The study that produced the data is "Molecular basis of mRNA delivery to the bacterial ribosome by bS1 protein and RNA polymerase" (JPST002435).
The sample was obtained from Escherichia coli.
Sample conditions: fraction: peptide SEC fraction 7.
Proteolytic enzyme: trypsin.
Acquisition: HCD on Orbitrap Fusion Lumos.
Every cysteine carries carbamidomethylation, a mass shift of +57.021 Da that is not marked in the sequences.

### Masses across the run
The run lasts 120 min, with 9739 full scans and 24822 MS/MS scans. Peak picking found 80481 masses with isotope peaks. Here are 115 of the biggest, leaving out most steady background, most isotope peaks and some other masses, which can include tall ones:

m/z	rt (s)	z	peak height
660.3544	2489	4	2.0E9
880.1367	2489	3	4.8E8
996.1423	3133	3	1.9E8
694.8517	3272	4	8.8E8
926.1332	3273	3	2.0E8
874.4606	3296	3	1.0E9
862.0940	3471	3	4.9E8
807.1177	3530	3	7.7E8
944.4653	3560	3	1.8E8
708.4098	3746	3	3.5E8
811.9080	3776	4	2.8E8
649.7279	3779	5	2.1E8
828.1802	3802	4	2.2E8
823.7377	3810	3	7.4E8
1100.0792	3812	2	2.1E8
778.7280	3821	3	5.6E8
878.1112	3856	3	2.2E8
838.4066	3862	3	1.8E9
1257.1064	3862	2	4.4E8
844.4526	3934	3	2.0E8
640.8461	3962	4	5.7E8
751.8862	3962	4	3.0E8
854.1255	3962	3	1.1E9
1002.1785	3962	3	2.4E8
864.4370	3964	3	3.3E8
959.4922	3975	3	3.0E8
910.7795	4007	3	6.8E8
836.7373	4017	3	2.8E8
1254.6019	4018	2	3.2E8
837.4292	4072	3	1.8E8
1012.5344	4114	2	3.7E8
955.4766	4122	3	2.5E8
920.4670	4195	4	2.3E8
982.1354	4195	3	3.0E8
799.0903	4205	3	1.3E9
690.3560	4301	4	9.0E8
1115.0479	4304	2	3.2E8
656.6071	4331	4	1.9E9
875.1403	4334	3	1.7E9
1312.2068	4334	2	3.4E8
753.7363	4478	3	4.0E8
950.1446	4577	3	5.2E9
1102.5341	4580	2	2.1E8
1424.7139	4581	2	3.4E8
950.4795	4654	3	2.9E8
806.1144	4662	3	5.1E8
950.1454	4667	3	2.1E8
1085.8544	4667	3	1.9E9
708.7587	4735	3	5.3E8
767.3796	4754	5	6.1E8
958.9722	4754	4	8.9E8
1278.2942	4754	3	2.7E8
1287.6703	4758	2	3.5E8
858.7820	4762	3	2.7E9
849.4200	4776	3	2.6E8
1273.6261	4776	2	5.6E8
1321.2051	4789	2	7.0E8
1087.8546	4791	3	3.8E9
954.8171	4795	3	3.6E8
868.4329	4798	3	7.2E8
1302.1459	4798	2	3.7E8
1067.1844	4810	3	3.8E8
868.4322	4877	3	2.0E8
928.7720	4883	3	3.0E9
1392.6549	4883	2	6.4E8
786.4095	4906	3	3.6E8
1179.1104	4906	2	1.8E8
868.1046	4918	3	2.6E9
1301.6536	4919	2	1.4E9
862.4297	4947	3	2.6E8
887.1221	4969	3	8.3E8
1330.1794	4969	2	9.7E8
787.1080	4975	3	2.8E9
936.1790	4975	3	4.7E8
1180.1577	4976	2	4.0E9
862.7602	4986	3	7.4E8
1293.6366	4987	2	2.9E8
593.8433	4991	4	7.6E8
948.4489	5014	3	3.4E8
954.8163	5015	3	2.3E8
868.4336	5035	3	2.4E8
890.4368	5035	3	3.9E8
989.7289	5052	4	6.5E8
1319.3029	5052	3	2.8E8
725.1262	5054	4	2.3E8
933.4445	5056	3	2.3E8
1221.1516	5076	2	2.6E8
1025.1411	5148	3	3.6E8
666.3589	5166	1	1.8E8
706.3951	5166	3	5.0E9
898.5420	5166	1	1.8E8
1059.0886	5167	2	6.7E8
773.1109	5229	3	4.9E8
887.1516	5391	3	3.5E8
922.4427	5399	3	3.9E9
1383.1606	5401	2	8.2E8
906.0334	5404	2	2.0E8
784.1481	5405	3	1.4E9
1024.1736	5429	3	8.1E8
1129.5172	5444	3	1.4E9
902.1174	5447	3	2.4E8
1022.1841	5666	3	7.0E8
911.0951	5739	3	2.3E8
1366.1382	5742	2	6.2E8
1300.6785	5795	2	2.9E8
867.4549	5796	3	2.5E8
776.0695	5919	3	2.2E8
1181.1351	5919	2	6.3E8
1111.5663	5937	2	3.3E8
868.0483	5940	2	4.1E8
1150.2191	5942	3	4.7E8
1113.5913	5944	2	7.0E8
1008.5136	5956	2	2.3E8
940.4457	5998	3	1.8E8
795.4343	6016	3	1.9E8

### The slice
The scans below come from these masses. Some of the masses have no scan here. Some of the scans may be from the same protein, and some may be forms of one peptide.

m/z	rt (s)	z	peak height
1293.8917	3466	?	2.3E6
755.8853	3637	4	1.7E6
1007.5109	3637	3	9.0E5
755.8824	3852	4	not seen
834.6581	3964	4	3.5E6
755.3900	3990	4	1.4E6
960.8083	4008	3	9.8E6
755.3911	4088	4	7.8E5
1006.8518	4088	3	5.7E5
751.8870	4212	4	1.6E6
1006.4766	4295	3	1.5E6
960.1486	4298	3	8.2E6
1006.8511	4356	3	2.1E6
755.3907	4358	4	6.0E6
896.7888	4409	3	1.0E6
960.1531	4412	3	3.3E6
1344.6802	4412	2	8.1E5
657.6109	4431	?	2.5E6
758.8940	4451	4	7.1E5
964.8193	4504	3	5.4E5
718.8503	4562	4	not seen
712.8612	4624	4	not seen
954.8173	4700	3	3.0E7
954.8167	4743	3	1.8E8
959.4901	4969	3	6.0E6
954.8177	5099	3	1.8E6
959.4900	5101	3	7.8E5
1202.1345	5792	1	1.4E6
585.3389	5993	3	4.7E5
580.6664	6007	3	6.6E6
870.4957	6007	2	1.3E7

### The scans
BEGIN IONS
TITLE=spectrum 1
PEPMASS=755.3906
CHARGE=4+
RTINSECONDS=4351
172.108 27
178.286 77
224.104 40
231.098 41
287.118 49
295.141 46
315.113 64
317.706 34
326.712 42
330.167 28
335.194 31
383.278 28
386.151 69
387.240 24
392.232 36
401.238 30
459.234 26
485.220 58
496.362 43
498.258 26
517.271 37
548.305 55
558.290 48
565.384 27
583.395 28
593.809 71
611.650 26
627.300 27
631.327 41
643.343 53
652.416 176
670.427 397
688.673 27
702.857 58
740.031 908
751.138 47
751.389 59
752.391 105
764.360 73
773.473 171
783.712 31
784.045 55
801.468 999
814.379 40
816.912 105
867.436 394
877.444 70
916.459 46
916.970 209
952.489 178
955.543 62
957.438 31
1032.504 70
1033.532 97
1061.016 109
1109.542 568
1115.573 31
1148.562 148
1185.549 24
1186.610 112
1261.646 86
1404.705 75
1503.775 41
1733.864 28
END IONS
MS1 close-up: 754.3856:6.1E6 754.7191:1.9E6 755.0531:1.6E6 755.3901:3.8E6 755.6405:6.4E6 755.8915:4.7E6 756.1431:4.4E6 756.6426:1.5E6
Annotation: 335.194 is y3 | 498.258 is y4 | 627.300 is y5 | 764.360 is y6 | 877.444 is y7 | 1033.532 is y9 | 517.271 is y9++ | 1148.562 is y10 | 1261.646 is y11 | 631.327 is y11++ | 1404.705 is y12 | 702.857 is y12++ | 1503.775 is y13 | 752.391 is y13++ | 816.912 is y14++ | 1733.864 is y15 | 867.436 is y15++ | 916.970 is y16++ | 611.650 is y16+++ | 952.489 is y17++ | 1032.504 is y18++ | 688.673 is y18+++ | 1061.016 is y19++ | 1109.542 is y20++ | 740.031 is y20+++ | 783.712 is y21+++ | 383.278 is b3 | 496.362 is b4 | 583.395 is b5 | 670.427 is b6 | 801.468 is b7 | 401.238 is b7++ | 955.543 is b9 | 1115.573 is b10 | 558.290 is b10++ | 1186.610 is b11 | 593.809 is b11++ | 643.343 is b12++ | 565.384 is b5-H2O | 652.416 is b6-H2O | 326.712 is b6-H2O++ | 392.232 is b7-H2O++ | 773.473 is a7 | 751.138 is prec-NH3++++ | 231.098 is int. TE | 315.113 is int. PGC | 330.167 is int. VTE | 386.151 is int. PGCA | 485.220 is int. PGCAV | 751.389 is prec-NH3++++ 13C | 784.045 is y21+++ 13C
Candidate sequences:
1. RILLSSMPGCAVTEVE[+14.0157]IDGVLHEYSTK | 90%
Source protein: DNA-directed RNA polymerase subunit alpha (rpoA, P0A7Z6)

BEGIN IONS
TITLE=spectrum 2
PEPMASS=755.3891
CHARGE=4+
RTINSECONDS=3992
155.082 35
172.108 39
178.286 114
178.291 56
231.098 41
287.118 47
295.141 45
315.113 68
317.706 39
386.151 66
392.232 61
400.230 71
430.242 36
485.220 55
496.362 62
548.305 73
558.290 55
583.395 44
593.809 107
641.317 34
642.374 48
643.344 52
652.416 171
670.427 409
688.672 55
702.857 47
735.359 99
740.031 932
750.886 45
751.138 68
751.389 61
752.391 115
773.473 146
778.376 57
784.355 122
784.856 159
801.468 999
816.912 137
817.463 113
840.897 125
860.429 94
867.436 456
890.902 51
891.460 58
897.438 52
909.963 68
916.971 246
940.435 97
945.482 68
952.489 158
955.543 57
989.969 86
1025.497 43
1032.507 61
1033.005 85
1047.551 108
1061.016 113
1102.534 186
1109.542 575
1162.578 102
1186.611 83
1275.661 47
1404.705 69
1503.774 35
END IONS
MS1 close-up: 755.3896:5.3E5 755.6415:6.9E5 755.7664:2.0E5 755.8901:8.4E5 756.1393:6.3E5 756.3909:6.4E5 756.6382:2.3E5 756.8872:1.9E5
The same precursor as scan 1, but 6 min earlier. A modification may sit on another residue here, which would move the fragments between the two sites. Shared peaks include scan 1's y15++, y16++, y17++, y18++, y18+++, y19++, y20++ and y20+++.
Annotation: 641.317 is y5 | 778.376 is y6 | 891.460 is y7 | 1047.551 is y9 | 1162.578 is y10 | 1275.661 is y11 | 1404.705 is y12 | 702.857 is y12++ | 1503.774 is y13 | 752.391 is y13++ | 816.912 is y14++ | 867.436 is y15++ | 916.971 is y16++ | 952.489 is y17++ | 1032.507 is y18++ | 688.672 is y18+++ | 1061.016 is y19++ | 1109.542 is y20++ | 740.031 is y20+++ | 496.362 is b4 | 583.395 is b5 | 670.427 is b6 | 801.468 is b7 | 955.543 is b9 | 558.290 is b10++ | 1186.611 is b11 | 593.809 is b11++ | 643.344 is b12++ | 652.416 is b6-H2O | 392.232 is b7-H2O++ | 773.473 is a7 | 750.886 is prec-H2O++++ | 751.138 is prec-NH3++++ | 155.082 is int. PG | 231.098 is int. TE | 315.113 is int. PGC | 386.151 is int. PGCA | 485.220 is int. PGCAV | 751.389 is prec-NH3++++ 13C | 1033.005 is y18++ 13C
Candidate sequences:
1. RILLSSMPGCAVTEVEIDGVLHE[+14.0157]YSTK | 85%
Source protein: DNA-directed RNA polymerase subunit alpha (rpoA, P0A7Z6)

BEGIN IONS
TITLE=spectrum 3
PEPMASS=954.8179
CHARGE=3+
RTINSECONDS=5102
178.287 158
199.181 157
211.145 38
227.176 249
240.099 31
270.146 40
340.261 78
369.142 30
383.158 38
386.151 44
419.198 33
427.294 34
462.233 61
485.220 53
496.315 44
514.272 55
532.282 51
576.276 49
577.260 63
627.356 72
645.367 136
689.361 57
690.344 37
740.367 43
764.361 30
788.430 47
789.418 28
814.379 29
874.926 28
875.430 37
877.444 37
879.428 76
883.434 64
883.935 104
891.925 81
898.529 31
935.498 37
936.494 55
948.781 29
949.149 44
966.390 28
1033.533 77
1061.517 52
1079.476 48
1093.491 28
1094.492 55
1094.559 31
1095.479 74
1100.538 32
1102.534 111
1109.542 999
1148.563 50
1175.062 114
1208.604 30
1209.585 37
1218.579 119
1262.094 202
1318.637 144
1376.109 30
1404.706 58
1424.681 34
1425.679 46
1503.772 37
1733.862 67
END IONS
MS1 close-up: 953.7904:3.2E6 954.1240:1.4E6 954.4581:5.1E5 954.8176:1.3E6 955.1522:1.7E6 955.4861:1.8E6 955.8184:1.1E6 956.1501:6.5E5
Annotation: 764.361 is y6 | 877.444 is y7 | 1033.533 is y9 | 1148.563 is y10 | 1404.706 is y12 | 1503.772 is y13 | 1733.862 is y15 | 1109.542 is y20++ | 1175.062 is y21++ | 1218.579 is y22++ | 1262.094 is y23++ | 1318.637 is y24++ | 879.428 is y24+++ | 227.176 is b2 | 340.261 is b3 | 427.294 is b4 | 645.367 is b6 | 1100.538 is y20-H2O++ | 496.315 is b5-H2O | 627.356 is b6-H2O | 199.181 is a2 | 949.149 is prec-NH3+++ | 386.151 is int. PGCA | 419.198 is int. LSSM | 485.220 is int. PGCAV
Candidate sequences:
1. ILLSSMPGCAVTEVE[+14.0157]IDGVLHEYSTK | 40%
Source protein: DNA-directed RNA polymerase subunit alpha (rpoA, P0A7Z6), if the peptide is right

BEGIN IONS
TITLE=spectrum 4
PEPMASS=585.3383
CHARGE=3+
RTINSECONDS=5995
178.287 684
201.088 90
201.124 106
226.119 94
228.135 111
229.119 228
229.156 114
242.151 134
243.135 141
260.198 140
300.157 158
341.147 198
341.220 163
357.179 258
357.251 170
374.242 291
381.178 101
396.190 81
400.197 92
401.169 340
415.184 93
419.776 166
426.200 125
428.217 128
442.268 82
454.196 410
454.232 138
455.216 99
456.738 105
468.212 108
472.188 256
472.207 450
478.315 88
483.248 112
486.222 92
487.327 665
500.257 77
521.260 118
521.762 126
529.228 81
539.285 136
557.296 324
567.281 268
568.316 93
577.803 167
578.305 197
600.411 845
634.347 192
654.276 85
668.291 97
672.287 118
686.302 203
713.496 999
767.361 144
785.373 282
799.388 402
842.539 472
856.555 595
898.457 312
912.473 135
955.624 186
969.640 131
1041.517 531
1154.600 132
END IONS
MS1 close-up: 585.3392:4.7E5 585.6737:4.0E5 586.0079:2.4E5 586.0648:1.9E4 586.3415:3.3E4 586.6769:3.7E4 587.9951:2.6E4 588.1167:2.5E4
Annotation: 260.198 is y2 | 374.242 is y3 | 487.327 is y4 | 600.411 is y5 | 713.496 is y6 | 357.251 is y6++ | 842.539 is y7 | 955.624 is y8 | 478.315 is y8++ | 201.088 is b2 | 300.157 is b3 | 428.217 is b4 | 686.302 is b6 | 799.388 is b7 | 912.473 is b8 | 1041.517 is b9 | 1154.600 is b10 | 668.291 is b6-H2O | 201.124 is int. DI-CO | 228.135 is int. VQ | 229.119 is int. DI | 243.135 is int. LE | 341.220 is int. LLN | 486.222 is int. VQE[+14.0157]D
Candidate sequences:
1. E[+14.0157]GVQE[+14.0157]DILEILLNLK | 50%
2. E[+14.0157]GVQED[+14.0157]ILEILLNLK | 20%
3. E[+14.0157]GVQEDILE[+14.0157]ILLNLK | 15%
These differ only in where the modification sits.
Source protein: DNA-directed RNA polymerase subunit alpha (rpoA, P0A7Z6)

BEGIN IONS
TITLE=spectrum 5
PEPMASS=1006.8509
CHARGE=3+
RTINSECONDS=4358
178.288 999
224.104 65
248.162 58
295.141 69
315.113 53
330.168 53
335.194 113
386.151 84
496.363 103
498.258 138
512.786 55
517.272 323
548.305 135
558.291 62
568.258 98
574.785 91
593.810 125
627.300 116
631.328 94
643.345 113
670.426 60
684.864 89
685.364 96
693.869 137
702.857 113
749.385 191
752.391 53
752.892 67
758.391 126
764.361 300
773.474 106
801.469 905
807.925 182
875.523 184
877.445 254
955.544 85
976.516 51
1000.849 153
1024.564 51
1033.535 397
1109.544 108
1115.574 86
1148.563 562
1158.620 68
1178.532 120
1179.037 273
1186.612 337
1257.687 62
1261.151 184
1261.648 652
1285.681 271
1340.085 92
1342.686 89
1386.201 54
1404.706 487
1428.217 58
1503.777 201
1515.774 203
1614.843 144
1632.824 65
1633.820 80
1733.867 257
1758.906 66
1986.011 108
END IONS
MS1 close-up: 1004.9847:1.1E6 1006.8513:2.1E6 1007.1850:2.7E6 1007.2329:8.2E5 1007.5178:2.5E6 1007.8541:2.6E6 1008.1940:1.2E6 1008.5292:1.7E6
The same neutral mass as scan 1, in a different charge state and at about the same time. The peaks in common include scan 1's y11, y11++, y12, y12++, y13, y13++, y15 and y20++.
Annotation: 248.162 is y2 | 335.194 is y3 | 498.258 is y4 | 627.300 is y5 | 764.361 is y6 | 877.445 is y7 | 976.516 is y8 | 1033.535 is y9 | 517.272 is y9++ | 1148.563 is y10 | 574.785 is y10++ | 1261.648 is y11 | 631.328 is y11++ | 1404.706 is y12 | 702.857 is y12++ | 1503.777 is y13 | 752.391 is y13++ | 1632.824 is y14 | 1733.867 is y15 | 1109.544 is y20++ | 496.363 is b4 | 670.426 is b6 | 801.469 is b7 | 955.544 is b9 | 1115.574 is b10 | 558.291 is b10++ | 1186.612 is b11 | 593.810 is b11++ | 1285.681 is b12 | 643.345 is b12++ | 693.869 is b13++ | 1515.774 is b14 | 758.391 is b14++ | 1614.843 is b15 | 807.925 is b15++ | 1986.011 is b18 | 1261.151 is b23++ | 1342.686 is b24++ | 1386.201 is b25++ | 684.864 is b13-H2O++ | 749.385 is b14-H2O++ | 1428.217 is b26-NH3++ | 773.474 is a7 | 1158.620 is a11 | 1257.687 is a12 | 1000.849 is prec-H2O+++ | 315.113 is int. PGC | 330.168 is int. VTE | 386.151 is int. PGCA | 685.364 is b13-H2O++ 13C | 752.892 is y13++ 13C | 1633.820 is y14 13C
Candidate sequences:
1. RILLSSMPGCAVTEVE[+14.0157]IDGVLHEYSTK | 90%
Source protein: DNA-directed RNA polymerase subunit alpha (rpoA, P0A7Z6)

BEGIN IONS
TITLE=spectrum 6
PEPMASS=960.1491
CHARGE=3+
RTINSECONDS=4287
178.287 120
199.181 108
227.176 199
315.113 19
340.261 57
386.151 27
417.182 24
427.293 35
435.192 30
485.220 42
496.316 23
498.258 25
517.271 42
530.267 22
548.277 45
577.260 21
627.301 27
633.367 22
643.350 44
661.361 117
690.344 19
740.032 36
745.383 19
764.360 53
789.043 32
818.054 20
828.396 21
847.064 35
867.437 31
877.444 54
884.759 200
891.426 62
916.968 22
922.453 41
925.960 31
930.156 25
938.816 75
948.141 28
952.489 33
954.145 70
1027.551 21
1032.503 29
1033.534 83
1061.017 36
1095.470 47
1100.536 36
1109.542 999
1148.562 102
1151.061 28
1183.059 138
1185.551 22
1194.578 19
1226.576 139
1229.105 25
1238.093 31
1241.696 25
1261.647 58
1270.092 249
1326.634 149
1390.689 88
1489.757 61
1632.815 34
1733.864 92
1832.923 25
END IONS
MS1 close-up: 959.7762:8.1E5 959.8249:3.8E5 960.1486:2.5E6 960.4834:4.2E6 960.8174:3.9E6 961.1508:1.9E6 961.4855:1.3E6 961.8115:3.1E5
Relative to scan 2, this peptide measures about 140.10 Da lighter. The peaks in common include scan 2's y15++, y16++, y17++, y18++, y19++ and y20++. Moved by the same mass: that scan's b7 to 661.361 (b6 here).
Annotation: 498.258 is y4 | 627.301 is y5 | 764.360 is y6 | 877.444 is y7 | 1033.534 is y9 | 517.271 is y9++ | 1148.562 is y10 | 1261.647 is y11 | 1390.689 is y12 | 1489.757 is y13 | 745.383 is y13++ | 1632.815 is y14 | 1733.864 is y15 | 867.437 is y15++ | 1832.923 is y16 | 916.968 is y16++ | 952.489 is y17++ | 1032.503 is y18++ | 1061.017 is y19++ | 1109.542 is y20++ | 1183.059 is y21++ | 1226.576 is y22++ | 1270.092 is y23++ | 847.064 is y23+++ | 1326.634 is y24++ | 884.759 is y24+++ | 922.453 is y25+++ | 227.176 is b2 | 340.261 is b3 | 427.293 is b4 | 661.361 is b6 | 1100.536 is y20-H2O++ | 1151.061 is y21-CH4SO++ | 1194.578 is y22-CH4SO++ | 1238.093 is y23-CH4SO++ | 496.316 is b5-H2O | 643.350 is b6-H2O | 199.181 is a2 | 633.367 is a6 | 938.816 is prec-CH4SO+++ | 954.145 is prec-H2O+++ | 315.113 is int. PGC | 386.151 is int. PGCA | 435.192 is int. LSSM[+15.9949] | 485.220 is int. PGCAV
Candidate sequences:
1. ILLSSM[+15.9949]PGCAVTE[+14.0157]VEIDGVLHEYSTK | 90%
Source protein: DNA-directed RNA polymerase subunit alpha (rpoA, P0A7Z6)

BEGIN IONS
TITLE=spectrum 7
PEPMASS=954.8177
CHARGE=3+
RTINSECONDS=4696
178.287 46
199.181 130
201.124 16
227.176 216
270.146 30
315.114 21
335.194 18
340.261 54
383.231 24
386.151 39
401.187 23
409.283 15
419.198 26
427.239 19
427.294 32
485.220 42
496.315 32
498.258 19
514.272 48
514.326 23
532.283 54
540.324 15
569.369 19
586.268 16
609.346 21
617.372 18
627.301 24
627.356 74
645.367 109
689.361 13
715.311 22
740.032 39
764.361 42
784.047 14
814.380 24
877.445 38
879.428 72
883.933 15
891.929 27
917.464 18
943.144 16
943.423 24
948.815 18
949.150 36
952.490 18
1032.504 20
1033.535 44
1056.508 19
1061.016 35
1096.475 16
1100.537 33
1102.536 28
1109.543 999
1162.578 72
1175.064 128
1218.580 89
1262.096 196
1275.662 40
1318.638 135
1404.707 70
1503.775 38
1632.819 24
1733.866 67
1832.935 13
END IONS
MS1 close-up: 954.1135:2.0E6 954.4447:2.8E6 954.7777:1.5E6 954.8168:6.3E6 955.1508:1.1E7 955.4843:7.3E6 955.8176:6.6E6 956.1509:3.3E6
Annotation: no ion series assigned
Candidate sequences: none found

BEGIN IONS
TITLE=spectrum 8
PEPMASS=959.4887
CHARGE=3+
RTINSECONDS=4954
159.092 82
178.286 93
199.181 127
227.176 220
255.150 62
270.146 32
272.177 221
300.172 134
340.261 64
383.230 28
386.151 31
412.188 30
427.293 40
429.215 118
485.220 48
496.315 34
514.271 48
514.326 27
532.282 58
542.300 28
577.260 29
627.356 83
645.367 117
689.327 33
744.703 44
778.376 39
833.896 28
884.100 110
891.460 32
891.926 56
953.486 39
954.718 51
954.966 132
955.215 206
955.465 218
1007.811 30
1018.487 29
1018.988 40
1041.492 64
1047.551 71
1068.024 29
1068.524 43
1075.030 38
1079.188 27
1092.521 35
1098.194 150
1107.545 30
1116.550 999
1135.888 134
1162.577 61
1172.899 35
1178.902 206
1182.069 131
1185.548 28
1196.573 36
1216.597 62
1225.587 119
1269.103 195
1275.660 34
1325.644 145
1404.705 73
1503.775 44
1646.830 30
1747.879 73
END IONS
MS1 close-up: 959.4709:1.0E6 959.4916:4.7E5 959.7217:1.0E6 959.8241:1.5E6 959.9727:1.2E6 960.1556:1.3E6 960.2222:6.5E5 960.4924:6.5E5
Compared with scan 6, this peptide measures about 1.98 Da lighter. Recurring here: scan 6's b2, b3 and b4. Shifted by that mass, divided by the ion's charge: scan 6's y21++ to 1182.069, y22++ to 1225.587, y23++ to 1269.103, y24++ to 1325.644, y24+++ to 884.100.
Annotation: 778.376 is y6 | 891.460 is y7 | 1047.551 is y9 | 1162.577 is y10 | 1275.660 is y11 | 1404.705 is y12 | 1503.775 is y13 | 1646.830 is y14 | 1747.879 is y15 | 1068.024 is y19++ | 1116.550 is y20++ | 1182.069 is y21++ | 1225.587 is y22++ | 1269.103 is y23++ | 1325.644 is y24++ | 884.100 is y24+++ | 227.176 is b2 | 340.261 is b3 | 427.293 is b4 | 514.326 is b5 | 645.367 is b6 | 1107.545 is y20-H2O++ | 496.315 is b5-H2O | 627.356 is b6-H2O | 199.181 is a2 | 953.486 is prec-H2O+++ | 386.151 is int. PGCA | 485.220 is int. PGCAV | 1068.524 is y19++ 13C
Candidate sequences:
1. ILLSSMPGCAVTE[+14.0157]VEIDGVLHE[+14.0157]YSTK | 90%
Source protein: DNA-directed RNA polymerase subunit alpha (rpoA, P0A7Z6)

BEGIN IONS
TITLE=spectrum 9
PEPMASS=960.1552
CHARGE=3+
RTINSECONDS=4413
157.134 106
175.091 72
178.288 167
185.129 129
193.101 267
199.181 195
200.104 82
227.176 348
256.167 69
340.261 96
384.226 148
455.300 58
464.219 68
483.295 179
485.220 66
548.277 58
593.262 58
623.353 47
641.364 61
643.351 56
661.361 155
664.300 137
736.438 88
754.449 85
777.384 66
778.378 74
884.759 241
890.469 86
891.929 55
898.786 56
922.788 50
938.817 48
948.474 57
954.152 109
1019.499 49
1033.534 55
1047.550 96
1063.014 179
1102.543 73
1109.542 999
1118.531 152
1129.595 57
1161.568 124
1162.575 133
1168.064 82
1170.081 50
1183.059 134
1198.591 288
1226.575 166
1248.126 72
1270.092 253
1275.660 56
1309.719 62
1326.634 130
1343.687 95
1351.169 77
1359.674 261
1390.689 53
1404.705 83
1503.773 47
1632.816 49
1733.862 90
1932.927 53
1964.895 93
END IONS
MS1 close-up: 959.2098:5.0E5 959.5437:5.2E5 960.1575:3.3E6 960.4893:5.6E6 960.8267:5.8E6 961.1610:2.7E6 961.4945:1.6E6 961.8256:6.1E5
Same precursor as scan 6, but 2 min later. A modification may sit on another residue here, which would move the fragments between the two sites. Recurring here: that scan's y14, y15, y20++, y21++, y22++, y23++, y24++ and y24+++.
Annotation: 778.378 is y6 | 1047.550 is y9 | 1162.575 is y10 | 1275.660 is y11 | 1404.705 is y12 | 1503.773 is y13 | 1632.816 is y14 | 1733.862 is y15 | 1109.542 is y20++ | 1183.059 is y21++ | 1226.575 is y22++ | 1270.092 is y23++ | 1326.634 is y24++ | 884.759 is y24+++ | 227.176 is b2 | 340.261 is b3 | 661.361 is b6 | 643.351 is b6-H2O | 199.181 is a2 | 938.817 is prec-CH4SO+++ | 954.152 is prec-H2O+++ | 485.220 is int. PGCAV
Candidate sequences:
1. ILLSSM[+15.9949]PGCAVTEVEIDGVLHE[+14.0157]YSTK | 80%
Source protein: DNA-directed RNA polymerase subunit alpha (rpoA, P0A7Z6), if the peptide is right

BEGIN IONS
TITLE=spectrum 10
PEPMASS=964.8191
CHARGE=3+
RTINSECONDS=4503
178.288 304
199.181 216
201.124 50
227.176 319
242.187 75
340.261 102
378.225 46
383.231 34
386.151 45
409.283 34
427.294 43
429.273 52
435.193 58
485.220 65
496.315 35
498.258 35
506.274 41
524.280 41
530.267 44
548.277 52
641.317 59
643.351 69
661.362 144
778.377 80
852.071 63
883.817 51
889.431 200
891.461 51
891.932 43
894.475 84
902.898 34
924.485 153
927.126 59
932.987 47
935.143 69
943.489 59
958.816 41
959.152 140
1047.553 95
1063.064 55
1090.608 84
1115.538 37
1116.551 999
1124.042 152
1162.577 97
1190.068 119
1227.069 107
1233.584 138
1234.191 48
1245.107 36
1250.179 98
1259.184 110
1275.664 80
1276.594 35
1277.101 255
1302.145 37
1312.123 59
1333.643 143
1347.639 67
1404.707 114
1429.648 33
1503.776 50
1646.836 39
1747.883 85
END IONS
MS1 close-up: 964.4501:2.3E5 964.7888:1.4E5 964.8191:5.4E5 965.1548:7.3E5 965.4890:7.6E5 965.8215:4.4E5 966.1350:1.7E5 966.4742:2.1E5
Relative to scan 6, this peptide measures about 14.01 Da heavier. The peaks in common include scan 6's b2, b3, b4, b6 and y4. Moved by the same mass, divided by the ion's charge: scan 6's y5 to 641.317, y6 to 778.377, y7 to 891.461, y9 to 1047.553, y9++ to 524.280.
Annotation: 498.258 is y4 | 641.317 is y5 | 778.377 is y6 | 891.461 is y7 | 1047.553 is y9 | 524.280 is y9++ | 1162.577 is y10 | 1275.664 is y11 | 1404.707 is y12 | 1503.776 is y13 | 1646.836 is y14 | 1747.883 is y15 | 1116.551 is y20++ | 1190.068 is y21++ | 1233.584 is y22++ | 1277.101 is y23++ | 1333.643 is y24++ | 889.431 is y24+++ | 927.126 is y25+++ | 227.176 is b2 | 340.261 is b3 | 427.294 is b4 | 661.362 is b6 | 1245.107 is y23-CH4SO++ | 409.283 is b4-H2O | 496.315 is b5-H2O | 643.351 is b6-H2O | 199.181 is a2 | 943.489 is prec-CH4SO+++ | 958.816 is prec-H2O+++ | 959.152 is prec-NH3+++ | 201.124 is int. LS | 386.151 is int. PGCA | 435.193 is int. LSSM[+15.9949] | 485.220 is int. PGCAV
Candidate sequences:
1. ILLSSM[+15.9949]PGCAVTE[+14.0157]VEIDGVLHE[+14.0157]YSTK | 90%
Source protein: DNA-directed RNA polymerase subunit alpha (rpoA, P0A7Z6)

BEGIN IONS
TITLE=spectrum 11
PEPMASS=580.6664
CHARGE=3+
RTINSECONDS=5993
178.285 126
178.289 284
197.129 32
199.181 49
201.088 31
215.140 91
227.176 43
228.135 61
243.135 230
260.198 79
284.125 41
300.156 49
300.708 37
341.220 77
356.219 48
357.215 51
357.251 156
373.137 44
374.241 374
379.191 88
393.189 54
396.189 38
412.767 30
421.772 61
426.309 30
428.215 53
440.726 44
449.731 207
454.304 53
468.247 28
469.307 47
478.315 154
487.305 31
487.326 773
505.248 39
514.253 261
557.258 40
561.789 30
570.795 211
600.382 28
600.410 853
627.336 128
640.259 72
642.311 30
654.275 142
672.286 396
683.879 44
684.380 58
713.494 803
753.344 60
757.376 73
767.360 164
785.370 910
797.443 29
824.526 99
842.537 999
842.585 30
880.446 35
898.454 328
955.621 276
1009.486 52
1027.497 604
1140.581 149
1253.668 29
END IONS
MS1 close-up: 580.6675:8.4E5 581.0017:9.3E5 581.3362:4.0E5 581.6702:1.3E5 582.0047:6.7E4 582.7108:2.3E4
Annotation: 260.198 is y2 | 374.241 is y3 | 487.326 is y4 | 600.410 is y5 | 300.708 is y5++ | 713.494 is y6 | 357.251 is y6++ | 842.537 is y7 | 421.772 is y7++ | 955.621 is y8 | 478.315 is y8++ | 201.088 is b2 | 300.156 is b3 | 428.215 is b4 | 557.258 is b5 | 672.286 is b6 | 785.370 is b7 | 898.454 is b8 | 1027.497 is b9 | 1140.581 is b10 | 1253.668 is b11 | 357.215 is y3-NH3 | 824.526 is y7-H2O | 412.767 is y7-H2O++ | 469.307 is y8-H2O++ | 654.275 is b6-H2O | 767.360 is b7-H2O | 880.446 is b8-H2O | 1009.486 is b9-H2O | 757.376 is a7 | 199.181 is int. IL-CO | 215.140 is int. LE-CO | 227.176 is int. IL | 228.135 is int. VQ | 243.135 is int. LE | 341.220 is int. LLN | 356.219 is int. ILE | 373.137 is int. QED | 454.304 is int. ILLN
Candidate sequences:
1. E[+14.0157]GVQEDILEILLNLK | 85%
Source protein: DNA-directed RNA polymerase subunit alpha (rpoA, P0A7Z6)

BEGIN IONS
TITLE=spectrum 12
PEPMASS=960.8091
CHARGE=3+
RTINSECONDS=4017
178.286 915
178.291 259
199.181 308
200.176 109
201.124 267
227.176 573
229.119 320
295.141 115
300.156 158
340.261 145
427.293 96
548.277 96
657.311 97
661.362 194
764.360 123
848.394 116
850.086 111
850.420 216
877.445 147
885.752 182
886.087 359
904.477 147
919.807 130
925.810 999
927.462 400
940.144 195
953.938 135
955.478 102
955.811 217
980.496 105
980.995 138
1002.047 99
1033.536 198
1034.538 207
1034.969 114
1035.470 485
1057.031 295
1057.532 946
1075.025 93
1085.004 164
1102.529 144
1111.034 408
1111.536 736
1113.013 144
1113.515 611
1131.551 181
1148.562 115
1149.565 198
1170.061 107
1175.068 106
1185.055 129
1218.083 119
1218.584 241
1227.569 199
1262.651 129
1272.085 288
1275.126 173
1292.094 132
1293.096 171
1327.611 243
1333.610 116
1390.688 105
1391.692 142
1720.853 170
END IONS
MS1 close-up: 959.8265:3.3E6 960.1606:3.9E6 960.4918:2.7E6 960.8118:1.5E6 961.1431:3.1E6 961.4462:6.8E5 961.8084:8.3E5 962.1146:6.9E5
Annotation: 764.360 is y6 | 877.445 is y7 | 1033.536 is y9 | 1148.562 is y10 | 1390.688 is y12 | 1227.569 is y22++ | 227.176 is b2 | 340.261 is b3 | 427.293 is b4 | 661.362 is b6 | 927.462 is b9-CH4SO | 199.181 is a2 | 1034.538 is y9 13C | 1391.692 is y12 13C
Candidate sequences:
1. ILLSSM[+15.9949]P[+15.9949]GCAVTEVEIDGVLHEYSTK | 35%
Source protein: DNA-directed RNA polymerase subunit alpha (rpoA, P0A7Z6), if the peptide is right

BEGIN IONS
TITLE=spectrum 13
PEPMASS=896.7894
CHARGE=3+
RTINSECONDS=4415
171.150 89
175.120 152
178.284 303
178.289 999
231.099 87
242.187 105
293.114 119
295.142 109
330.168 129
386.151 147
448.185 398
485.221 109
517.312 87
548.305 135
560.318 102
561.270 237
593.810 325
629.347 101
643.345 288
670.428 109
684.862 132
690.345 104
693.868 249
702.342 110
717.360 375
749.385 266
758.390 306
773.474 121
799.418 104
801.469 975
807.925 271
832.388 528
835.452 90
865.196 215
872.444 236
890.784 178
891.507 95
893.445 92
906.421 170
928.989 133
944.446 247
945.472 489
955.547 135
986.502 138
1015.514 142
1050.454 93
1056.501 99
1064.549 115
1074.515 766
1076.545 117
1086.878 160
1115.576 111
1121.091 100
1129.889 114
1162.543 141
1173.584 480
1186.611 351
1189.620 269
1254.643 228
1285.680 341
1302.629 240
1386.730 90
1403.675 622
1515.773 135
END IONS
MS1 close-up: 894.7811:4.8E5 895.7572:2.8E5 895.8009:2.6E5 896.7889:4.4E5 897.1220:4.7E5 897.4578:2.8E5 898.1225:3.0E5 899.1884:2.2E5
Relative to scan 2, the neutral mass is about 330.18 Da lighter. Shared peaks include that scan's b6, b7, b9, b11, b11++ and b12++. Moved by the same mass: scan 2's y6 to 448.185 (y3 here), y7 to 561.270 (y4 here), y9 to 717.360 (y6 here), y10 to 832.388 (y7 here), y11 to 945.472 (y8 here).
Annotation: 448.185 is y3 | 561.270 is y4 | 717.360 is y6 | 832.388 is y7 | 945.472 is y8 | 1074.515 is y9 | 1173.584 is y10 | 1302.629 is y11 | 1403.675 is y12 | 702.342 is y12++ | 944.446 is y17++ | 670.428 is b6 | 801.469 is b7 | 955.547 is b9 | 1115.576 is b10 | 1186.611 is b11 | 593.810 is b11++ | 1285.680 is b12 | 643.345 is b12++ | 1386.730 is b13 | 693.868 is b13++ | 1515.773 is b14 | 758.390 is b14++ | 807.925 is b15++ | 872.444 is b16++ | 928.989 is b17++ | 986.502 is b18++ | 1064.549 is b20++ | 1121.091 is b21++ | 1189.620 is b22++ | 293.114 is y2-H2O | 1056.501 is y9-H2O | 684.862 is b13-H2O++ | 749.385 is b14-H2O++ | 799.418 is b15-NH3++ | 773.474 is a7 | 890.784 is prec-H2O+++ | 231.099 is int. TE | 330.168 is int. VTE | 386.151 is int. PGCA | 485.221 is int. PGCAV
Candidate sequences:
1. RILLSSMPGCAVTEVEIDGVLHEY | 98%
Source protein: DNA-directed RNA polymerase subunit alpha (rpoA, P0A7Z6)

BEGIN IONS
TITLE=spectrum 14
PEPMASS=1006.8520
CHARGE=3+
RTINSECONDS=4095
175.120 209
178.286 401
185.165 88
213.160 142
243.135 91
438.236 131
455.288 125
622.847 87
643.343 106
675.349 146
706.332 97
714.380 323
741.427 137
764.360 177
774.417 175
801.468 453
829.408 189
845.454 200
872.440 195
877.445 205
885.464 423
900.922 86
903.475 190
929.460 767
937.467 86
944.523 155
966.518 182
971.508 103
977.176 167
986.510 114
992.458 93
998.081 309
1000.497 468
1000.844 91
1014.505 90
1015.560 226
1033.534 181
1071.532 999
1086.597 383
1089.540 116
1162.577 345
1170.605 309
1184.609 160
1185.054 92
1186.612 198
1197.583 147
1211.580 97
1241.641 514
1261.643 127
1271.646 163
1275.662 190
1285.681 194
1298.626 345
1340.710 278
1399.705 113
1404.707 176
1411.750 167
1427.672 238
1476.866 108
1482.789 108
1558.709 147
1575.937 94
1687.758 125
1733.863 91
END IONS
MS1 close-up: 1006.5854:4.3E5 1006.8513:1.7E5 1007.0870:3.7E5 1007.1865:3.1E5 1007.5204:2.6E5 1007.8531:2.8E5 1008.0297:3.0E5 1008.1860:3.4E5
Annotation: no ion series assigned
Candidate sequences: none found

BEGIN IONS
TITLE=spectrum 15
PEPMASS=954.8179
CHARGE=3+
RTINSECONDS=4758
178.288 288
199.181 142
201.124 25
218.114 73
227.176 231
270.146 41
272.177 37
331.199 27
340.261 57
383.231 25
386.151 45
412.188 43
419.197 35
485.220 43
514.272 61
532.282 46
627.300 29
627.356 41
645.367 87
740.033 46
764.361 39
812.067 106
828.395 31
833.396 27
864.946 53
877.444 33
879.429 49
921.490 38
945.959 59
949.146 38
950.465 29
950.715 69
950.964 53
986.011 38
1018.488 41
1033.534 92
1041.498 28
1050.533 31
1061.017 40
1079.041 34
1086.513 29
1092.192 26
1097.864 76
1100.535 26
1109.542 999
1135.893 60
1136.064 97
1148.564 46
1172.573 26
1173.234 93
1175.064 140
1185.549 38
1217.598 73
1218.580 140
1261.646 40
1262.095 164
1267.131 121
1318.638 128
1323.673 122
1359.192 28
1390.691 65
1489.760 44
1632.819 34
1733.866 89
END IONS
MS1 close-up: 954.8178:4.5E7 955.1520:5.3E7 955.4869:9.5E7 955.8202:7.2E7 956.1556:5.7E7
Compared with scan 8, this peptide measures about 14.01 Da lighter. The peaks in common include scan 8's b2, b3 and b6. Moved by the same mass: scan 8's y6 to 764.361, y7 to 877.444, y9 to 1033.534, y10 to 1148.564, y11 to 1261.646.
Annotation: 627.300 is y5 | 764.361 is y6 | 877.444 is y7 | 1033.534 is y9 | 1148.564 is y10 | 1261.646 is y11 | 1390.691 is y12 | 1489.760 is y13 | 1632.819 is y14 | 1733.866 is y15 | 1061.017 is y19++ | 1109.542 is y20++ | 1175.064 is y21++ | 1218.580 is y22++ | 1262.095 is y23++ | 1318.638 is y24++ | 879.429 is y24+++ | 227.176 is b2 | 340.261 is b3 | 645.367 is b6 | 1100.535 is y20-H2O++ | 627.356 is b6-H2O | 199.181 is a2 | 949.146 is prec-NH3+++ | 201.124 is int. LS | 386.151 is int. PGCA | 419.197 is int. LSSM | 485.220 is int. PGCAV
Candidate sequences:
1. ILLSSMPGCAVTE[+14.0157]VEIDGVLHEYSTK | 90%
Source protein: DNA-directed RNA polymerase subunit alpha (rpoA, P0A7Z6)

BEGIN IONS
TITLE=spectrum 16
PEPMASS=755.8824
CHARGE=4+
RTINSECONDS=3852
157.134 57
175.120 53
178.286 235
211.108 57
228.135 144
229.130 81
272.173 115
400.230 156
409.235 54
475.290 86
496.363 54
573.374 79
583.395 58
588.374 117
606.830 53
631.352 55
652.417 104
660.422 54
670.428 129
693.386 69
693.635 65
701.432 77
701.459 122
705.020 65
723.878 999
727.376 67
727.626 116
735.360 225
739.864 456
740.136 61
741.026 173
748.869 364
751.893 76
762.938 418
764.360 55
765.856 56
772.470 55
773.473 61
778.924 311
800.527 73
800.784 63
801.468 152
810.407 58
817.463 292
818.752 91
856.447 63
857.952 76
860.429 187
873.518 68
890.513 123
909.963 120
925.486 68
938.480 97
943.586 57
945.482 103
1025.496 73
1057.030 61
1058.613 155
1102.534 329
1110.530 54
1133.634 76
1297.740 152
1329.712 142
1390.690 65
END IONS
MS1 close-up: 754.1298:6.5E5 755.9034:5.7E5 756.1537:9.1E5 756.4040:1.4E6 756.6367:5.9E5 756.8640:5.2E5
Relative to scan 1, this peptide measures about 1.97 Da heavier. Recurring here: scan 1's b4, b5, b6 and y6.
Annotation: 764.360 is y6 | 1390.690 is y12 | 860.429 is y15++ | 909.963 is y16++ | 945.482 is y17++ | 1025.496 is y18++ | 1102.534 is y20++ | 735.360 is y20+++ | 496.363 is b4 | 583.395 is b5 | 670.428 is b6 | 817.463 is b7 | 409.235 is b7++ | 652.417 is b6-H2O | 400.230 is b7-H2O++
Candidate sequences:
1. RILLSSM[+15.9949]PGCAVTEVEIDGVLHEYSTK | 90%
Source protein: DNA-directed RNA polymerase subunit alpha (rpoA, P0A7Z6)

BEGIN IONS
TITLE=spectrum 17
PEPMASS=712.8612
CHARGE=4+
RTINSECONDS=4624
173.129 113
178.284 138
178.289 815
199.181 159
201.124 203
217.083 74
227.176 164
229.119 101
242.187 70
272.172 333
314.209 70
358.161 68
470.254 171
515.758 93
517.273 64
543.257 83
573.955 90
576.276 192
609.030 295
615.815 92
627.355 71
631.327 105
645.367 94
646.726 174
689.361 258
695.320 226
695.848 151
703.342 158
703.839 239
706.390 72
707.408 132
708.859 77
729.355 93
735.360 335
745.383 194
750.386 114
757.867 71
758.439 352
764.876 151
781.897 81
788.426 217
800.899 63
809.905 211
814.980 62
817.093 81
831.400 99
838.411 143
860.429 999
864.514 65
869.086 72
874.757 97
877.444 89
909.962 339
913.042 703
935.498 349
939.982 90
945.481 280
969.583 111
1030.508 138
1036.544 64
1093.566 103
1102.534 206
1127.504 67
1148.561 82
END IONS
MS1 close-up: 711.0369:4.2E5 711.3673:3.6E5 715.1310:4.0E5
Compared with scan 15, this peptide measures about 14.02 Da lighter. The peaks in common include scan 15's b2, b6, y7 and y10. Moved by the same mass, divided by the ion's charge: scan 15's y20++ to 1102.534, y24+++ to 874.757.
Annotation: 877.444 is y7 | 517.273 is y9++ | 1148.561 is y10 | 631.327 is y11++ | 695.848 is y12++ | 745.383 is y13++ | 809.905 is y14++ | 860.429 is y15++ | 573.955 is y15+++ | 909.962 is y16++ | 945.481 is y17++ | 1102.534 is y20++ | 735.360 is y20+++ | 874.757 is y24+++ | 227.176 is b2 | 645.367 is b6 | 1030.508 is b10 | 800.899 is y14-H2O++ | 627.355 is b6-H2O | 199.181 is a2 | 314.209 is int. LLS | 358.161 is int. EVE | 543.257 is int. LHEY
Candidate sequences:
1. ILLSSMPGCAVTEVEIDGVLHEYSTK | 90%
Source protein: DNA-directed RNA polymerase subunit alpha (rpoA, P0A7Z6)

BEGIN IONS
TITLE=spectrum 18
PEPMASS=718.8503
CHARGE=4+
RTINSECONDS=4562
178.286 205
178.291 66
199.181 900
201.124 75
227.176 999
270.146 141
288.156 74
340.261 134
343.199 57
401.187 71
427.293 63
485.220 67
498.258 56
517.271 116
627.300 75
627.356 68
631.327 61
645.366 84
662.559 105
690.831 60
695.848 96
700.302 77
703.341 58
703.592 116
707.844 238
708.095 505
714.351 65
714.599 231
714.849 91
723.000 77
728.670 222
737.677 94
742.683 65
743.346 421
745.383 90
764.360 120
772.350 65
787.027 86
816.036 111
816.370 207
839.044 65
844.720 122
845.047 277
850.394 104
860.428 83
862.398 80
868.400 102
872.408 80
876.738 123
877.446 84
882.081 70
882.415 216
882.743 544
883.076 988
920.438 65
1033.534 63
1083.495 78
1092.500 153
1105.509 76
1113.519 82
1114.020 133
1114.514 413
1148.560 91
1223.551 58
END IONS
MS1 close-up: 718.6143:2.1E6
Against scan 17, this peptide measures about 23.96 Da heavier. Shared peaks include that scan's b2, b6, y7, y9++, y10, y11++, y12++ and y13++. Shifted by that mass, divided by the ion's charge: that scan's y15++ to 872.408, y20++ to 1114.514, y20+++ to 743.346, y24+++ to 882.743.
Annotation: 498.258 is y4 | 627.300 is y5 | 764.360 is y6 | 877.446 is y7 | 1033.534 is y9 | 517.271 is y9++ | 1148.560 is y10 | 631.327 is y11++ | 695.848 is y12++ | 745.383 is y13++ | 872.408 is y15++ | 1114.514 is y20++ | 743.346 is y20+++ | 787.027 is y21+++ | 1223.551 is y22++ | 816.036 is y22+++ | 845.047 is y23+++ | 882.743 is y24+++ | 920.438 is y25+++ | 227.176 is b2 | 340.261 is b3 | 427.293 is b4 | 645.366 is b6 | 1105.509 is y20-H2O++ | 627.356 is b6-H2O | 199.181 is a2 | 714.351 is prec-H2O++++ | 714.599 is prec-NH3++++ | 201.124 is int. LS | 270.146 is int. LSS-H2O | 288.156 is int. LSS | 485.220 is int. PGCAV | 714.849 is prec-NH3++++ 13C | 816.370 is y22+++ 13C | 883.076 is y24+++ 13C
Candidate sequences:
1. ILLSSMPGCAVTEVEIDGVLHEYSTK plus an aluminium ion in place of three protons (+23.958 Da), site not determined | 90%
Source protein: DNA-directed RNA polymerase subunit alpha (rpoA, P0A7Z6)

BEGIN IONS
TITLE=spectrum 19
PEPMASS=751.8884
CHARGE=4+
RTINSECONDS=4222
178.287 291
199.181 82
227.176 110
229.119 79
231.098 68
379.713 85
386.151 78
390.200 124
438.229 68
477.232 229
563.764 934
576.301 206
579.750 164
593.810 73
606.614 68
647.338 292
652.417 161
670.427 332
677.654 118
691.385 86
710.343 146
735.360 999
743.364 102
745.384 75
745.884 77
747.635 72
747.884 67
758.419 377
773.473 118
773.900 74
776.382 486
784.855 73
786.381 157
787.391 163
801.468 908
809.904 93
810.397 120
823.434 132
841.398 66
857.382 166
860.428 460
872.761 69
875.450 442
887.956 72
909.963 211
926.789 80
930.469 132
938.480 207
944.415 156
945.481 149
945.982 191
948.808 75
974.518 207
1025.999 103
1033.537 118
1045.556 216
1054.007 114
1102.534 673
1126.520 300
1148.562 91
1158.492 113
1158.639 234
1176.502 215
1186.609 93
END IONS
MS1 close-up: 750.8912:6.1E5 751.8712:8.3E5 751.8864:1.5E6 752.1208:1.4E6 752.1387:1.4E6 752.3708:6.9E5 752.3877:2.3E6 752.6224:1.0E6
Compared with scan 2, this peptide measures about 14.00 Da lighter. Shared peaks include scan 2's b6, b7, b11 and b11++. Shifted by that mass, divided by the ion's charge: scan 2's y9 to 1033.537, y10 to 1148.562, y13++ to 745.384, y14++ to 809.904, y15++ to 860.428.
Annotation: 1033.537 is y9 | 1148.562 is y10 | 745.384 is y13++ | 809.904 is y14++ | 860.428 is y15++ | 909.963 is y16++ | 945.481 is y17++ | 1054.007 is y19++ | 1102.534 is y20++ | 735.360 is y20+++ | 670.427 is b6 | 801.468 is b7 | 1186.609 is b11 | 593.810 is b11++ | 652.417 is b6-H2O | 773.473 is a7 | 747.635 is prec-NH3++++ | 386.151 is int. PGCA | 745.884 is y13++ 13C | 747.884 is prec-NH3++++ 13C | 945.982 is y17++ 13C
Candidate sequences:
1. RILLSSMPGCAVTEVEIDGVLHEYSTK | 90%
Source protein: DNA-directed RNA polymerase subunit alpha (rpoA, P0A7Z6)

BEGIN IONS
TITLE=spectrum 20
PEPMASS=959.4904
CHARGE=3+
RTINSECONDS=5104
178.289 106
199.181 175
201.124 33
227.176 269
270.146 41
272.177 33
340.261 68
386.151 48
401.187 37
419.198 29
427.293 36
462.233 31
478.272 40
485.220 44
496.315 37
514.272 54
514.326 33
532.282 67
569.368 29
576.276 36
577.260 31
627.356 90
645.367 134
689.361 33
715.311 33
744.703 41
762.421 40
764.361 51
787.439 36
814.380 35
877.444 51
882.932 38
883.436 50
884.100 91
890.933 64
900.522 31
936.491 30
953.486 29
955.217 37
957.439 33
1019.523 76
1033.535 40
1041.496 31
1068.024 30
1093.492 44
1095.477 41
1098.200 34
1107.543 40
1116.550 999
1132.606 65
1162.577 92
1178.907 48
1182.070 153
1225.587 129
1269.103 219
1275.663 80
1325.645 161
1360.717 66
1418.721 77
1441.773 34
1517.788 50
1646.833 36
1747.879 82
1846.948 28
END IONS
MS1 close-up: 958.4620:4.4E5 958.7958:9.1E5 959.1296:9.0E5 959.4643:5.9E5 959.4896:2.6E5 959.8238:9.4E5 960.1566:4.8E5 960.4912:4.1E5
Annotation: no ion series assigned
Candidate sequences: unidentified

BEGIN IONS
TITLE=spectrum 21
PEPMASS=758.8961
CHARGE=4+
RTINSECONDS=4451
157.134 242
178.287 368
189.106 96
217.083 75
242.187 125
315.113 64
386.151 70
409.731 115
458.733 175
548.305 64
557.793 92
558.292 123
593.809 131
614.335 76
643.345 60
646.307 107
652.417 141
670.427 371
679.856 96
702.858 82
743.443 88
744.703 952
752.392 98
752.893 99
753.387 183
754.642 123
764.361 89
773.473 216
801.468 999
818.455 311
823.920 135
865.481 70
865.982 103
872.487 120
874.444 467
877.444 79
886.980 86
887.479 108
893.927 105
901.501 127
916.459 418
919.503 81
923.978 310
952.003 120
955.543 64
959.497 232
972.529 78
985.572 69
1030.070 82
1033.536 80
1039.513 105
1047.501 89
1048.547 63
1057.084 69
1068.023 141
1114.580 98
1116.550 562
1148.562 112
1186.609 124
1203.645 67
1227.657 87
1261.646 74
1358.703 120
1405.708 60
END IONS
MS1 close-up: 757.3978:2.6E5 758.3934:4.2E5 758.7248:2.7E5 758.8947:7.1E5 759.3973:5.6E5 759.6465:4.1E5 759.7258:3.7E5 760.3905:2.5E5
Compared with scan 1, this peptide measures about 14.02 Da heavier. Shared peaks include scan 1's b12++, y6, y7, y9, y10, y11, y12++ and y13++. Shifted by that mass, divided by the ion's charge: scan 1's y14++ to 823.920, y15++ to 874.444, y16++ to 923.978, y17++ to 959.497, y18++ to 1039.513.
Annotation: 764.361 is y6 | 877.444 is y7 | 1033.536 is y9 | 1148.562 is y10 | 1261.646 is y11 | 702.858 is y12++ | 752.392 is y13++ | 823.920 is y14++ | 874.444 is y15++ | 923.978 is y16++ | 959.497 is y17++ | 1039.513 is y18++ | 1068.023 is y19++ | 1116.550 is y20++ | 744.703 is y20+++ | 670.427 is b6 | 801.468 is b7 | 955.543 is b9 | 558.292 is b10++ | 1186.609 is b11 | 593.809 is b11++ | 643.345 is b12++ | 1203.645 is b22++ | 652.417 is b6-H2O | 773.473 is a7 | 754.642 is prec-NH3++++ | 315.113 is int. PGC | 386.151 is int. PGCA | 752.893 is y13++ 13C
Candidate sequences:
1. RILLSSMPGCAVTE[+14.0157]VE[+14.0157]IDGVLHEYSTK | 90%
Source protein: DNA-directed RNA polymerase subunit alpha (rpoA, P0A7Z6)

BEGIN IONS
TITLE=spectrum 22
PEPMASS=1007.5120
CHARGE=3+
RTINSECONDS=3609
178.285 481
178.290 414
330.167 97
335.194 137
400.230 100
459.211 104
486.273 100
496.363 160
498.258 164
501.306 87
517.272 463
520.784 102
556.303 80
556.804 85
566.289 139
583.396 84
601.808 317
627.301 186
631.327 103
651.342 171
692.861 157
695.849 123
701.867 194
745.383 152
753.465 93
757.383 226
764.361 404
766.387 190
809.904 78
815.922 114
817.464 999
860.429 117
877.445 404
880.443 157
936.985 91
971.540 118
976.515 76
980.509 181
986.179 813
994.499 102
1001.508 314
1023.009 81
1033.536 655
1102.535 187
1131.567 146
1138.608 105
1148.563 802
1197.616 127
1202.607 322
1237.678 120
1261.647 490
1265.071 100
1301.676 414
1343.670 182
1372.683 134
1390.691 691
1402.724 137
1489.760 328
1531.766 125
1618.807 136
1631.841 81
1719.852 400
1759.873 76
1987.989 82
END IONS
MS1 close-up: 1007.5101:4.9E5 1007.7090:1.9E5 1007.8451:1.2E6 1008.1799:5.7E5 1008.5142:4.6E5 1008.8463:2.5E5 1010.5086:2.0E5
Same neutral mass as scan 16, in a different charge state, but 4 min earlier. Recurring here: scan 16's b4, b5, b7, y6, y12, y15++ and y20++.
Annotation: 335.194 is y3 | 498.258 is y4 | 627.301 is y5 | 764.361 is y6 | 877.445 is y7 | 976.515 is y8 | 1033.536 is y9 | 517.272 is y9++ | 1148.563 is y10 | 1261.647 is y11 | 631.327 is y11++ | 1390.691 is y12 | 695.849 is y12++ | 1489.760 is y13 | 745.383 is y13++ | 1618.807 is y14 | 809.904 is y14++ | 1719.852 is y15 | 860.429 is y15++ | 1102.535 is y20++ | 496.363 is b4 | 583.396 is b5 | 817.464 is b7 | 971.540 is b9 | 486.273 is b9++ | 1131.567 is b10 | 566.289 is b10++ | 1202.607 is b11 | 601.808 is b11++ | 1301.676 is b12 | 651.342 is b12++ | 1402.724 is b13 | 701.867 is b13++ | 1531.766 is b14 | 766.387 is b14++ | 815.922 is b15++ | 1759.873 is b16 | 880.443 is b16++ | 936.985 is b17++ | 1987.989 is b18 | 994.499 is b18++ | 1023.009 is b19++ | 1197.616 is b22++ | 1343.670 is b24++ | 1372.683 is y12-H2O | 753.465 is b7-CH4SO | 400.230 is b7-H2O++ | 1138.608 is b11-CH4SO | 1237.678 is b12-CH4SO | 692.861 is b13-H2O++ | 757.383 is b14-H2O++ | 986.179 is prec-CH4SO+++ | 1001.508 is prec-H2O+++ | 330.167 is int. VTE | 459.211 is int. TEVE
Candidate sequences:
1. RILLSSM[+15.9949]PGCAVTEVEIDGVLHEYSTK | 99%
Source protein: DNA-directed RNA polymerase subunit alpha (rpoA, P0A7Z6)

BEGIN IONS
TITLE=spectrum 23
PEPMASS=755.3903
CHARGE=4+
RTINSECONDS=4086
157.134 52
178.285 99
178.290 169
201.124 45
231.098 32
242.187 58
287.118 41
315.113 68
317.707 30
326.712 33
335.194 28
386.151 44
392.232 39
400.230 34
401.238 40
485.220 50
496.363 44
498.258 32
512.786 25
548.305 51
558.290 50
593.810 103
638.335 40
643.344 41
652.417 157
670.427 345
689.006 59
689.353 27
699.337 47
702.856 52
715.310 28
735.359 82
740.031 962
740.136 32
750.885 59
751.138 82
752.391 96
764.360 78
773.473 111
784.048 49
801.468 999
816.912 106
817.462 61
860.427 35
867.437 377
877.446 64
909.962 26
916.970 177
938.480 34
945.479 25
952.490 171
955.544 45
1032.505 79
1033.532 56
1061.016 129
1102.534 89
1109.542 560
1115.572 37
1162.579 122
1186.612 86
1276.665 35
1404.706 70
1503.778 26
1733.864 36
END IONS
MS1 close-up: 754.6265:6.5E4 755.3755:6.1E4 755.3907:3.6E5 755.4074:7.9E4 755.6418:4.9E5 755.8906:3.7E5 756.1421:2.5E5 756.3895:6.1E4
Annotation: no ion series assigned
Candidate sequences: no reliable match

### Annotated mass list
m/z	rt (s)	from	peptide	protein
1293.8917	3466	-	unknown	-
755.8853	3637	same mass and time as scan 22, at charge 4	RILLSSM[+15.9949]PGCAVTEVEIDGVLHEYSTK	rpoA
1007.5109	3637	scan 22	RILLSSM[+15.9949]PGCAVTEVEIDGVLHEYSTK	rpoA
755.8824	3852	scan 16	RILLSSM[+15.9949]PGCAVTEVEIDGVLHEYSTK	rpoA
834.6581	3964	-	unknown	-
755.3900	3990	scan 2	RILLSSMPGCAVTEVEIDGVLHE[+14.0157]YSTK	rpoA
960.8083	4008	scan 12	ILLSSM[+15.9949]P[+15.9949]GCAVTEVEIDGVLHEYSTK (only a guess)	rpoA, if the peptide is right
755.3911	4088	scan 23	unknown	-
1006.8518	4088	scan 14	unknown	-
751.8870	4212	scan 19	RILLSSMPGCAVTEVEIDGVLHEYSTK	rpoA
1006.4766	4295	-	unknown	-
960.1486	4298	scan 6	ILLSSM[+15.9949]PGCAVTE[+14.0157]VEIDGVLHEYSTK	rpoA
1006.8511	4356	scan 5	RILLSSMPGCAVTEVE[+14.0157]IDGVLHEYSTK	rpoA
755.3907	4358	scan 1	RILLSSMPGCAVTEVE[+14.0157]IDGVLHEYSTK	rpoA
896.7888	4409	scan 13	RILLSSMPGCAVTEVEIDGVLHEY	rpoA
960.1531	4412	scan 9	ILLSSM[+15.9949]PGCAVTEVEIDGVLHE[+14.0157]YSTK (uncertain)	rpoA, if the peptide is right
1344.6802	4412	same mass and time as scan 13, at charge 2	RILLSSMPGCAVTEVEIDGVLHEY	rpoA
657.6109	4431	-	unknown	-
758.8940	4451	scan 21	RILLSSMPGCAVTE[+14.0157]VE[+14.0157]IDGVLHEYSTK	rpoA
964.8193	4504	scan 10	ILLSSM[+15.9949]PGCAVTE[+14.0157]VEIDGVLHE[+14.0157]YSTK	rpoA
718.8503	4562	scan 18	ILLSSMPGCAVTEVEIDGVLHEYSTK with an aluminium ion in place of three protons (+23.958 Da); the site is not settled	rpoA
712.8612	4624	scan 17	ILLSSMPGCAVTEVEIDGVLHEYSTK	rpoA
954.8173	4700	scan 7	unknown	-
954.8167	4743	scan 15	ILLSSMPGCAVTE[+14.0157]VEIDGVLHEYSTK	rpoA
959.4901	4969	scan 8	ILLSSMPGCAVTE[+14.0157]VEIDGVLHE[+14.0157]YSTK	rpoA
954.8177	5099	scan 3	ILLSSMPGCAVTEVE[+14.0157]IDGVLHEYSTK (only a guess)	rpoA, if the peptide is right
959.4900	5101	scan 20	unknown	-
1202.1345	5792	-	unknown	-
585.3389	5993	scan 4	E[+14.0157]GVQE[+14.0157]DILEILLNLK (site uncertain)	rpoA
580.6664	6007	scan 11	E[+14.0157]GVQEDILEILLNLK	rpoA
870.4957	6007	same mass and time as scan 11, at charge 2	E[+14.0157]GVQEDILEILLNLK	rpoA

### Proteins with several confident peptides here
- Scans 1, 2, 4, 5, 6, 8, 10, 11, 13, 15, 16, 17, 18, 19, 21 and 22: 4 peptides of DNA-directed RNA polymerase subunit alpha (rpoA, P0A7Z6). These scans cover residues 45-86 of its 329 residues. Scans 3, 9 and 12 may belong here too.